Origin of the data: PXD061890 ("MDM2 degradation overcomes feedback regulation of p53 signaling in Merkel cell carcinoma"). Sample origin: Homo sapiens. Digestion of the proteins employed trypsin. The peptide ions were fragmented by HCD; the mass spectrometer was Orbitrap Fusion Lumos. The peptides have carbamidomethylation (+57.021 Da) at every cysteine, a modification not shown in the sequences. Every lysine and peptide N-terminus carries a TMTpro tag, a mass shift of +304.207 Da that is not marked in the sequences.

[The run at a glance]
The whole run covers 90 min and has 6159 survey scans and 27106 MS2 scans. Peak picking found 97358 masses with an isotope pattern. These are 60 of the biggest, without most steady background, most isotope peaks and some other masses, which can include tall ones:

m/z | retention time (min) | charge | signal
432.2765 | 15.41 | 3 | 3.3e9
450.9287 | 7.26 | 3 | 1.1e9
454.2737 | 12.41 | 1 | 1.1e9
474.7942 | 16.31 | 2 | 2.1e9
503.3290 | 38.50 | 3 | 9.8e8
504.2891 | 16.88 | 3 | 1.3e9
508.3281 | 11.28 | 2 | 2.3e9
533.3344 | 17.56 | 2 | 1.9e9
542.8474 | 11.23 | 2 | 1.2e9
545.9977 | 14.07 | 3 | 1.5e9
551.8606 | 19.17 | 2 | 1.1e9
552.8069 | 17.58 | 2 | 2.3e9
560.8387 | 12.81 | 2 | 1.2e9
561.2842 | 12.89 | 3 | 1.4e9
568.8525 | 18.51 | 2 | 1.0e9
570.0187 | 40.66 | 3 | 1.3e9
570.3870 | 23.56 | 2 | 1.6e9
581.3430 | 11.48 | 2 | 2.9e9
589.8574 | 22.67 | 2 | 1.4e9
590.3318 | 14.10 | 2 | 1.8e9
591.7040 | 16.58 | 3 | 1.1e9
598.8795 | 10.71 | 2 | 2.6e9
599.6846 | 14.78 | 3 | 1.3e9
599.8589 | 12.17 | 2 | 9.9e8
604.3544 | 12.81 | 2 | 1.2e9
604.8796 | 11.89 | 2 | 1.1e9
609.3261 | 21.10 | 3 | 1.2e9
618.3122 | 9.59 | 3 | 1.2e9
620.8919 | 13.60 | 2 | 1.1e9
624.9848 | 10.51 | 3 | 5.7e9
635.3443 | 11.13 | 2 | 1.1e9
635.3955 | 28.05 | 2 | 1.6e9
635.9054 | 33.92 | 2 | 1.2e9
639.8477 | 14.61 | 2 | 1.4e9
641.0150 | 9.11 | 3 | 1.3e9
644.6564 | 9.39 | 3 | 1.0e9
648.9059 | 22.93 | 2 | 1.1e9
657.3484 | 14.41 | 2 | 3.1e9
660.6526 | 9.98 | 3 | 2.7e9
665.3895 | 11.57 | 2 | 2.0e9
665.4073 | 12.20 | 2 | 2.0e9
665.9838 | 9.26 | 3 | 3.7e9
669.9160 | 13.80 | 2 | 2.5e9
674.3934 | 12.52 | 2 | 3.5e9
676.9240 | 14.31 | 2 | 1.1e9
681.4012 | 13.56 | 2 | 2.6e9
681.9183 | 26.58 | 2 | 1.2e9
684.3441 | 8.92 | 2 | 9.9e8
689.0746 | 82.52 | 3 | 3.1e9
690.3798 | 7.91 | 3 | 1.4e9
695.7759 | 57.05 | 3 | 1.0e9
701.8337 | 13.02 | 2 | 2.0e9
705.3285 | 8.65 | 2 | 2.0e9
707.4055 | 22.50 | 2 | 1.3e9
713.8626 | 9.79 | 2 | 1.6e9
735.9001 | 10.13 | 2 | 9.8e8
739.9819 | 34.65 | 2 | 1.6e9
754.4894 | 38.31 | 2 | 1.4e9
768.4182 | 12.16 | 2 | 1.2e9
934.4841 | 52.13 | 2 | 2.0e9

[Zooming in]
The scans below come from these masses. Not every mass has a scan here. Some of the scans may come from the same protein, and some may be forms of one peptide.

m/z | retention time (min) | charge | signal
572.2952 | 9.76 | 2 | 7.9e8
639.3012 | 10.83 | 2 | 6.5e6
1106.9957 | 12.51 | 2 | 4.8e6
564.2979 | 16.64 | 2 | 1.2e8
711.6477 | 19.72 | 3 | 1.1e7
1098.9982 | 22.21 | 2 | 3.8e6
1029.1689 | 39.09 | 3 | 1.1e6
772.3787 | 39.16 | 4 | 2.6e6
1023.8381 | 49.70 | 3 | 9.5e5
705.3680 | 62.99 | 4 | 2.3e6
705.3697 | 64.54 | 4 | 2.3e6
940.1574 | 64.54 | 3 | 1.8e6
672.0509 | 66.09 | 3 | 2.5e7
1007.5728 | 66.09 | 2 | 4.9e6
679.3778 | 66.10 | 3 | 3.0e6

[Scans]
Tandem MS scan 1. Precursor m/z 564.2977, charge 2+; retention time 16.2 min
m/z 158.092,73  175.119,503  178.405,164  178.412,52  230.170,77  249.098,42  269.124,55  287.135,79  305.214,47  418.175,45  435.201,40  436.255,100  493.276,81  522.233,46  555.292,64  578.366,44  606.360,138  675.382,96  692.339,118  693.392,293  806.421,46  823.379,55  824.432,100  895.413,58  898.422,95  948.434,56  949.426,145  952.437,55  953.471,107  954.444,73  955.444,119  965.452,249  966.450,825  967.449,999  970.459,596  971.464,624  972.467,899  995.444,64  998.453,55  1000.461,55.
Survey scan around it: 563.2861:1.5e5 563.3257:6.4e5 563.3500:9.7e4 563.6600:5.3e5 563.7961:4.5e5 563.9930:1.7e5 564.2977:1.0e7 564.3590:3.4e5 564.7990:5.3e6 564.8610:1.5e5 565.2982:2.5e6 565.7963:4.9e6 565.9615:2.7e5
Interpreted peaks: 175.119 = y1 +R, 435.201 = y3 +ME, 522.233 = y4 +S, 692.339 = y6 +GL, 436.255 = b1 +M, 493.276 = b2 +G, 606.360 = b3 +L, 693.392 = b4 +S, 824.432 = b5 +M, 953.471 = b6 +E, 158.092 = y1-NH3, 287.135 = y2-NH3, 418.175 = y3-NH3, 675.382 = b4-H2O, 806.421 = b5-H2O, 578.366 = a3, 555.292 = precursor-H2O++, 305.214 = intact tag
Sequences that fit:
1. MGLSMER [almost certain, 99%]

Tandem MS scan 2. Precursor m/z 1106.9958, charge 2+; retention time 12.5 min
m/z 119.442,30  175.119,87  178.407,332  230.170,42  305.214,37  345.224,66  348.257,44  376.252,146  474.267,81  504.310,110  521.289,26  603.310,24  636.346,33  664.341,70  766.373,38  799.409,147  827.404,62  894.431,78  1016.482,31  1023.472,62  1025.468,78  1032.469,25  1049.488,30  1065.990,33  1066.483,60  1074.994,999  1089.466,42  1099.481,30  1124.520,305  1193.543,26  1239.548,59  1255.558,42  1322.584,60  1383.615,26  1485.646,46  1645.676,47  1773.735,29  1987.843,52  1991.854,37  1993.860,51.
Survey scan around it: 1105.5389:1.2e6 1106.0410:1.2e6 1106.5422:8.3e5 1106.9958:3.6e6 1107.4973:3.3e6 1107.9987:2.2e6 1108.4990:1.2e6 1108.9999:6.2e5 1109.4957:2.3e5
Interpreted peaks: 175.119 = y1 +R, 345.224 = y3 +AV, 474.267 = y4 +E, 603.310 = y5 +E, 766.373 = y6 +Y, 894.431 = y7 +Q, 1023.472 = y8 +E, 1124.520 = y9 +T, 1239.548 = y10 +D, 376.252 = b1 +A, 504.310 = b2 +Q, 664.341 = b3 +C, 827.404 = b4 +Y, 1089.466 = b6 +M[Oxidation]D, 1322.584 = y11-CH4SO, 1485.646 = y12-CH4SO, 1645.676 = y13-CH4SO, 1773.735 = y14-CH4SO, 1025.468 = b6-CH4SO, 1255.558 = b8-CH4SO, 1383.615 = b9-CH4SO, 348.257 = a1, 636.346 = a3, 799.409 = a4, 1074.994 = precursor-CH4SO++, 305.214 = intact tag
Sequences that fit:
1. AQCYM[Oxidation]DTEQYEEAVR [almost certain, 99%]

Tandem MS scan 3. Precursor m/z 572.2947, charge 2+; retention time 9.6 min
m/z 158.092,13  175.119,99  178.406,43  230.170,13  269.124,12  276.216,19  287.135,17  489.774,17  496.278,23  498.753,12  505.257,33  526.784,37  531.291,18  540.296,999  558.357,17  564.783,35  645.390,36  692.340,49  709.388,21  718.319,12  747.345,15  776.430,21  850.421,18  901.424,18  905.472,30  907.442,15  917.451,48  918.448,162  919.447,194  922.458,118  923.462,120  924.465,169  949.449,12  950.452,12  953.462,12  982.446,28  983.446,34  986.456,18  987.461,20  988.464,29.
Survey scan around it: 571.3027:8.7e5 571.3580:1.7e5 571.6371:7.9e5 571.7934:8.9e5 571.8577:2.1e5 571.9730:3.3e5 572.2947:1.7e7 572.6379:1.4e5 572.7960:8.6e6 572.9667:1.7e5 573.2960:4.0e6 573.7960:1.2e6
Compared with scan 1, the neutral mass is about 15.99 Da heavier. Shared peaks include that scan's y1 and y6. Shifted by that mass: scan 1's b4 to 709.388.
Interpreted peaks: 175.119 = y1 +R, 692.340 = y6, 709.388 = b4, 158.092 = y1-NH3, 287.135 = y2-NH3, 558.357 = b3-CH4SO, 645.390 = b4-CH4SO, 776.430 = b5-CH4SO, 905.472 = b6-CH4SO, 540.296 = precursor-CH4SO++
Sequences that fit:
1. M[Oxidation]GLSMER [highly likely, 90%]

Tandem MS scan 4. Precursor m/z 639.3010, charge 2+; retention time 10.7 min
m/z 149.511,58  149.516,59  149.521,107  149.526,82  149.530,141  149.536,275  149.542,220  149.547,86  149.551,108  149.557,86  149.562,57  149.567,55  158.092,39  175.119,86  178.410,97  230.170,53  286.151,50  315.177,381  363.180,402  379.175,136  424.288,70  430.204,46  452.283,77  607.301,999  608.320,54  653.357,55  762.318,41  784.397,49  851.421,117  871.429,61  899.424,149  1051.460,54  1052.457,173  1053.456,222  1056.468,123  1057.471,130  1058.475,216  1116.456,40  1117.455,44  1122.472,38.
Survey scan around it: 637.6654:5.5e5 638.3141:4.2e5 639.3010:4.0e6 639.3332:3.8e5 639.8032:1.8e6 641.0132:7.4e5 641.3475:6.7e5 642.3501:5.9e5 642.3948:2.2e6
Interpreted peaks: 175.119 = y1 +R, 379.175 = y3 +M[Oxidation]G, 452.283 = b1 +F, 653.357 = b4 +GSG, 784.397 = b5 +M, 899.424 = b6 +N[Deamidated], 158.092 = y1-NH3, 315.177 = y3-CH4SO, 430.204 = y4-CH4SO, 762.318 = y8-CH4SO, 424.288 = a1, 871.429 = a6, 607.301 = precursor-CH4SO++
Sequences that fit:
1. FGSGMN[Deamidated]M[Oxidation]GR [more likely than not, 80%]

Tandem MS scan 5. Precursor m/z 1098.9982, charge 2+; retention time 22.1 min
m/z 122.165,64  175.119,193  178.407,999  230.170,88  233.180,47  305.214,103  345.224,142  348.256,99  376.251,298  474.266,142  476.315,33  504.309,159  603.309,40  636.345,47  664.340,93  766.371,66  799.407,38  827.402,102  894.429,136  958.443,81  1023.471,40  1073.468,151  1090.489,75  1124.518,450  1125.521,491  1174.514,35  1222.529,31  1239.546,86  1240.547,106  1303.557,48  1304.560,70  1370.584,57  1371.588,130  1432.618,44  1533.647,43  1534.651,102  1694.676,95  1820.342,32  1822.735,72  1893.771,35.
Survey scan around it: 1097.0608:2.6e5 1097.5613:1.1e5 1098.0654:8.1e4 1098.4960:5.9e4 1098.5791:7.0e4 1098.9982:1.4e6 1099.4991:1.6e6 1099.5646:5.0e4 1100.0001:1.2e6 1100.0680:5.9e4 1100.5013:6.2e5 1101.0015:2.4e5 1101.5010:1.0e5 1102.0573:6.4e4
Against scan 2, this peptide measures about 16.00 Da lighter. Shared peaks include that scan's y3, y4, y5, y6, y7, y8, y9 and y10. Moved by the same mass: that scan's b6 to 1073.468.
Interpreted peaks: 175.119 = y1 +R, 345.224 = y3 +AV, 474.266 = y4 +E, 603.309 = y5 +E, 766.371 = y6 +Y, 894.429 = y7 +Q, 1023.471 = y8 +E, 1124.518 = y9 +T, 1239.546 = y10 +D, 1370.584 = y11 +M, 1533.647 = y12 +Y, 376.251 = b1 +A, 504.309 = b2 +Q, 664.340 = b3 +C, 827.402 = b4 +Y, 958.443 = b5 +M, 1073.468 = b6 +D, 1174.514 = b7 +T, 1303.557 = b8 +E, 1222.529 = y10-NH3, 348.256 = a1, 476.315 = a2, 636.345 = a3, 799.407 = a4, 1090.489 = precursor-NH3++, 305.214 = intact tag, 1125.521 = y9 M+1, 1240.547 = y10 M+1, 1304.560 = b8 M+1
Sequences that fit:
1. AQCYMDTEQYEEAVR [almost certain, 99%]

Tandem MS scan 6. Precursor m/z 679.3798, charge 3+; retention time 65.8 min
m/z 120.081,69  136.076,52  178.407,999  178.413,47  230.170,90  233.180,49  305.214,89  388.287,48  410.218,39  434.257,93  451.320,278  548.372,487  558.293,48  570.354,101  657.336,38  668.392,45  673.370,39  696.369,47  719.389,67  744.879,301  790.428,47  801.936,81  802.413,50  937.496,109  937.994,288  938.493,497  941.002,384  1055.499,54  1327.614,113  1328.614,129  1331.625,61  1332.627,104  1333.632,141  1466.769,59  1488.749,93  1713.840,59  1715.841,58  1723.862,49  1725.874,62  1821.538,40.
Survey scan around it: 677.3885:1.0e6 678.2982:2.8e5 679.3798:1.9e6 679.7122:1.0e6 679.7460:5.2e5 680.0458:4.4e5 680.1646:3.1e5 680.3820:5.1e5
Interpreted peaks: 451.320 = y1 +K, 548.372 = y2 +P, 801.936 = y12++, 434.257 = b1 +E, 719.389 = b4 +VGE, 790.428 = b5 +A, 937.496 = b6 +F, 1488.749 = b11, 673.370 = precursor-H2O+++, 120.081 = immonium F, 305.214 = intact tag
Sequences that fit:
1. EVGEAFTILSDPK with a sodium ion in place of a proton (+21.982 Da); the site is not settled [highly likely, 90%]

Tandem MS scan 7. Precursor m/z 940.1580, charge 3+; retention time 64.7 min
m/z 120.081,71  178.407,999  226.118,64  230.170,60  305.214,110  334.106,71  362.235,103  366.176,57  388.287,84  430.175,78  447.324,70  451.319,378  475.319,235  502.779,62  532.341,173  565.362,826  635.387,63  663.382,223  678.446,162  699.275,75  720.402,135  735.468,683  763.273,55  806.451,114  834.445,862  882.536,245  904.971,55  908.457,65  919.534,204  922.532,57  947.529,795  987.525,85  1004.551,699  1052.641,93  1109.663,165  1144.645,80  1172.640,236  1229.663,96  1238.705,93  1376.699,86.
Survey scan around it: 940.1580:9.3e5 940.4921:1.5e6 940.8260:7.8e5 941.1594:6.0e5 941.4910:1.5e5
Interpreted peaks: 451.319 = y1 +K, 565.362 = y2 +N, 678.446 = y3 +I, 735.468 = y4 +G, 882.536 = y5 +F, 1052.641 = y7 +IG, 1109.663 = y8 +G, 1238.705 = y9 +E, 362.235 = b1 +G, 475.319 = b2 +I, 532.341 = b3 +G, 663.382 = b4 +M, 720.402 = b5 +G, 834.445 = b6 +N, 947.529 = b7 +I, 1004.551 = b8 +G, 1172.640 = b10 +PA, 1229.663 = b11 +G, 1376.699 = b12 +M[Oxidation], 922.532 = y6-NH3, 987.525 = b8-NH3, 447.324 = a2, 635.387 = a4, 806.451 = a6, 919.534 = a7, 1144.645 = a10, 226.118 = internal-GPA, 334.106 = internal-GM[Oxidation]E, 430.175 = internal-PAGM[Oxidation]G, 120.081 = immonium F, 305.214 = intact tag
Sequences that fit:
1. GIGMGNIGPAGM[Oxidation]GM[Oxidation]EGIGFGINK [almost certain, 99%]

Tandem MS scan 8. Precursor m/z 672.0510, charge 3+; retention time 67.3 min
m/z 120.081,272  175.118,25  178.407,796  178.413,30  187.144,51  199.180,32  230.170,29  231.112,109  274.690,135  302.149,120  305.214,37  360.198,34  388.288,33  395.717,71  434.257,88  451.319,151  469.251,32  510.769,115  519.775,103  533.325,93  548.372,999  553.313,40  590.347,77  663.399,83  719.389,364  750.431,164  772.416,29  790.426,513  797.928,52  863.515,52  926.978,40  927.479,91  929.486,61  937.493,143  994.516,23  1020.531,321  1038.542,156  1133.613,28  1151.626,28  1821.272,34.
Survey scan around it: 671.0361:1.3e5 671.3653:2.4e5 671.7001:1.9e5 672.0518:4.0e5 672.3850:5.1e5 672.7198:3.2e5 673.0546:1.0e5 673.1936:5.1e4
Against scan 6, the neutral mass is about 21.99 Da lighter. Shared peaks include that scan's b1, b4, b5, b6, y1 and y2.
Interpreted peaks: 451.319 = y1 +K, 548.372 = y2 +P, 274.690 = y2++, 663.399 = y3 +D, 750.431 = y4 +S, 863.515 = y5 +L, 434.257 = b1 +E, 533.325 = b2 +V, 590.347 = b3 +G, 719.389 = b4 +E, 790.426 = b5 +A, 937.493 = b6 +F, 1038.542 = b7 +T, 1151.626 = b8 +I, 772.416 = b5-H2O, 1020.531 = b7-H2O, 1133.613 = b8-H2O, 120.081 = immonium F, 305.214 = intact tag
Sequences that fit:
1. EVGEAFTILSDPK [almost certain, 99%]

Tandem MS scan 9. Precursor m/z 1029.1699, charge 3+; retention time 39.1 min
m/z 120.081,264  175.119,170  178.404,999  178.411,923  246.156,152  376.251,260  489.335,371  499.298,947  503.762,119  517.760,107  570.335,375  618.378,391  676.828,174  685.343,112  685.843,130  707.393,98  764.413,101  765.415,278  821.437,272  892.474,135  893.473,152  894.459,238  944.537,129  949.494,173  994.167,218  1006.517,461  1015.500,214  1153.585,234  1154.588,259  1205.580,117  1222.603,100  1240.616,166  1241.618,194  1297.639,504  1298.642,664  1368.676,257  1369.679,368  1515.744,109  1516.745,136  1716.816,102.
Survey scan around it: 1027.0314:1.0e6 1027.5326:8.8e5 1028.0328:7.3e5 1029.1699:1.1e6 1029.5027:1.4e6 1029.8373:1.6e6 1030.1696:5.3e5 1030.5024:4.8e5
Interpreted peaks: 175.119 = y1 +R, 246.156 = y2 +A, 499.298 = y5 +PGV, 570.335 = y6 +A, 707.393 = y7 +H, 764.413 = y8 +G, 821.437 = y9 +G, 892.474 = y10 +A, 949.494 = y11 +G, 1006.517 = y12 +G, 503.762 = y12++, 1153.585 = y13 +F, 1240.616 = y14 +S, 1297.639 = y15 +G, 1368.676 = y16 +A, 1515.744 = y17 +F, 1716.816 = y20 +GGS, 376.251 = b1 +A, 489.335 = b2 +I, 618.378 = b3 +E, 765.415 = b4 +M[Oxidation], 894.459 = b5 +E, 1222.603 = b8 +R[Deamidated]GN, 1369.679 = b9 +F, 685.343 = b9++, 517.760 = b6-NH3++, 1205.580 = b8-NH3, 676.828 = b9-NH3++, 120.081 = immonium F, 685.843 = b9++ M+1, 893.473 = y10 M+1, 1154.588 = y13 M+1, 1241.618 = y14 M+1, 1298.642 = y15 M+1, 1516.745 = y17 M+1
Sequences that fit:
1. AIEM[Oxidation]ER[Deamidated]GNFGGSFAGSFGGAGGHAPGVAR [more likely than not, 70%]
2. AIEM[Oxidation]ERGN[Deamidated]FGGSFAGSFGGAGGHAPGVAR [less likely, 15%]
Same sequence; the site is what is uncertain.

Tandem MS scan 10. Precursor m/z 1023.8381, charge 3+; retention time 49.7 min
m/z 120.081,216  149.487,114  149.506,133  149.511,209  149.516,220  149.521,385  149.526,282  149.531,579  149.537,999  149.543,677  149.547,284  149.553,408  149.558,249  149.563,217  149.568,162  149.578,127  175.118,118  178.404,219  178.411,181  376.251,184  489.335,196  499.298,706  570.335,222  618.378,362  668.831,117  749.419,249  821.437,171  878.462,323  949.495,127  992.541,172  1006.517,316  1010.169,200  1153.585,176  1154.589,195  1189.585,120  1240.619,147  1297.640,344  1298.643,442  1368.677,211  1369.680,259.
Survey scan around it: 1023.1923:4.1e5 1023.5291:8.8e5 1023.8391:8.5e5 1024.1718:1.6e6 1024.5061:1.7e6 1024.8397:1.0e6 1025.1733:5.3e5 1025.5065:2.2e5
Interpreted peaks: 175.118 = y1 +R, 499.298 = y5, 570.335 = y6 +A, 821.437 = y9 +GGH, 949.495 = y11 +GA, 1006.517 = y12 +G, 1153.585 = y13 +F, 1240.619 = y14 +S, 1297.640 = y15 +G, 1368.677 = y16 +A, 376.251 = b1 +A, 489.335 = b2 +I, 618.378 = b3 +E, 749.419 = b4 +M, 878.462 = b5 +E, 1189.585 = b8-NH3, 668.831 = b9-NH3++, 120.081 = immonium F, 1154.589 = y13 M+1, 1298.643 = y15 M+1, 1369.680 = y16 M+1
Sequences that fit:
1. AIEMERGN[Deamidated]FGGSFAGSFGGAGGHAPGVAR [more likely than not, 70%]
2. AIEMER[Deamidated]GNFGGSFAGSFGGAGGHAPGVAR [less likely, 15%]
Same sequence; the site is what is uncertain.

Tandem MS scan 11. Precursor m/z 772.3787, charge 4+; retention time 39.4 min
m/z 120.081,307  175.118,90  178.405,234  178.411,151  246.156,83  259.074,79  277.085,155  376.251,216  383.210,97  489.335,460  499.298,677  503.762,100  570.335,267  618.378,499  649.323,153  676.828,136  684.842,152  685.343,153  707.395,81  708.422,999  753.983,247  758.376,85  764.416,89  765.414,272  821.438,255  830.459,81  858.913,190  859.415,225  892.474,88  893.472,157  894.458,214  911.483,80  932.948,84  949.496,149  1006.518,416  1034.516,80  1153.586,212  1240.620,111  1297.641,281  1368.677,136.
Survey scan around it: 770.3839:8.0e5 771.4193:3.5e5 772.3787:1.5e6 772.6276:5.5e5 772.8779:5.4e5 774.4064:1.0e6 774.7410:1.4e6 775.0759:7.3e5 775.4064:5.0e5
Interpreted peaks: 175.118 = y1 +R, 246.156 = y2 +A, 499.298 = y5 +PGV, 570.335 = y6 +A, 707.395 = y7 +H, 764.416 = y8 +G, 821.438 = y9 +G, 892.474 = y10 +A, 949.496 = y11 +G, 1006.518 = y12 +G, 503.762 = y12++, 1153.586 = y13 +F, 1240.620 = y14 +S, 1297.641 = y15 +G, 649.323 = y15++, 1368.677 = y16 +A, 684.842 = y16++, 758.376 = y17++ +F, 858.913 = y20++ +GGS, 376.251 = b1 +A, 489.335 = b2 +I, 618.378 = b3 +E, 765.414 = b4 +M[Oxidation], 894.458 = b5 +E, 685.343 = b9++, 859.415 = b13++, 830.459 = b5-CH4SO, 676.828 = b9-NH3++, 259.074 = internal-EM[Oxidation]-H2O, 277.085 = internal-EM[Oxidation], 120.081 = immonium F, 893.472 = y10 M+1
Sequences that fit:
1. AIEM[Oxidation]ERGN[Deamidated]FGGSFAGSFGGAGGHAPGVAR at M+1 [highly likely, 90%]

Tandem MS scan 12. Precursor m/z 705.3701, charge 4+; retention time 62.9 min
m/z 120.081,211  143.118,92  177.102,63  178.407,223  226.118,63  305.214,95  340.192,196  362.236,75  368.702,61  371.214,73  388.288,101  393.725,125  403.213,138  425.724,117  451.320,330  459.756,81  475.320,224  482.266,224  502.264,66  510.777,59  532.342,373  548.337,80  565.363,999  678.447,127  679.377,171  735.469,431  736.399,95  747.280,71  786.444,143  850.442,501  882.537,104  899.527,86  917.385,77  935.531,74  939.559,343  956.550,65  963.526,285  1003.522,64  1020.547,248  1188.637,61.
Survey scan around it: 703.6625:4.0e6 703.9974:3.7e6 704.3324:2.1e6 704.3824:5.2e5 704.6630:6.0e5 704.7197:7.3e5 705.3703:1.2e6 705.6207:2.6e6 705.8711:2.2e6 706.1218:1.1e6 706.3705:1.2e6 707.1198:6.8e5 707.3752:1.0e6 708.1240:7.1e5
Interpreted peaks: 451.320 = y1 +K, 565.363 = y2 +N, 678.447 = y3 +I, 735.469 = y4 +G, 882.537 = y5 +F, 939.559 = y6 +G, 362.236 = b1 +G, 475.320 = b2 +I, 532.342 = b3 +G, 679.377 = b4 +M[Oxidation], 736.399 = b5 +G, 850.442 = b6 +N, 963.526 = b7 +I, 1020.547 = b8 +G, 1188.637 = b10 +PA, 548.337 = y2-NH3, 786.444 = b6-CH4SO, 899.527 = b7-CH4SO, 956.550 = b8-CH4SO, 1003.522 = b8-NH3, 935.531 = a7, 226.118 = internal-GPA, 120.081 = immonium F, 305.214 = intact tag
Sequences that fit:
1. GIGM[Oxidation]GNIGPAGM[Oxidation]GMEGIGFGINK [about even, 50%]
2. GIGM[Oxidation]GNIGPAGMGM[Oxidation]EGIGFGINK [about even, 50%]
Same sequence; the site is what is uncertain.

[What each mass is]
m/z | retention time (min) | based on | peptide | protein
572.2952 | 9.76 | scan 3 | M[Oxidation]GLSMER | HNRNPM
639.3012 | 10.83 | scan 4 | FGSGMN[Deamidated]M[Oxidation]GR (uncertain) | HNRNPM, if the peptide is right
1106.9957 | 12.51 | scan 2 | AQCYM[Oxidation]DTEQYEEAVR | DNAJC7
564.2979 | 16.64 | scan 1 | MGLSMER | HNRNPM
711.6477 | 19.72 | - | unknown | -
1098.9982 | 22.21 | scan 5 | AQCYMDTEQYEEAVR | DNAJC7
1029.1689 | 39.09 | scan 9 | AIEM[Oxidation]ER[Deamidated]GNFGGSFAGSFGGAGGHAPGVAR (site uncertain) | HNRNPM
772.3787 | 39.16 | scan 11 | AIEM[Oxidation]ERGN[Deamidated]FGGSFAGSFGGAGGHAPGVAR at M+1 | HNRNPM
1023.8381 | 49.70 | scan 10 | AIEMERGN[Deamidated]FGGSFAGSFGGAGGHAPGVAR (site uncertain) | HNRNPM
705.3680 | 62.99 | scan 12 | GIGM[Oxidation]GNIGPAGM[Oxidation]GMEGIGFGINK (site uncertain) | HNRNPM
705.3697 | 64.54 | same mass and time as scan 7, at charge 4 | GIGMGNIGPAGM[Oxidation]GM[Oxidation]EGIGFGINK | HNRNPM
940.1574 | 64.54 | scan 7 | GIGMGNIGPAGM[Oxidation]GM[Oxidation]EGIGFGINK | HNRNPM
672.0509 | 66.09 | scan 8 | EVGEAFTILSDPK | DNAJC7
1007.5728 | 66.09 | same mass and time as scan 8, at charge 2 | EVGEAFTILSDPK | DNAJC7
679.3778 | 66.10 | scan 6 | EVGEAFTILSDPK with a sodium ion in place of a proton (+21.982 Da) (unlocalised) | DNAJC7

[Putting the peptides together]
- Scans 1, 3, 7, 9, 10, 11 and 12: 3 peptides of Heterogeneous nuclear ribonucleoprotein M (HNRNPM, P52272). These scans cover residues 323-345, 525-531 and 622-650 of its 730 residues. Scan 4 may belong here too.
- Scans 2, 5, 6 and 8: 2 peptides of DnaJ homolog subfamily C member 7 (DNAJC7, Q99615). These scans cover residues 335-349 and 430-442 of its 494 residues.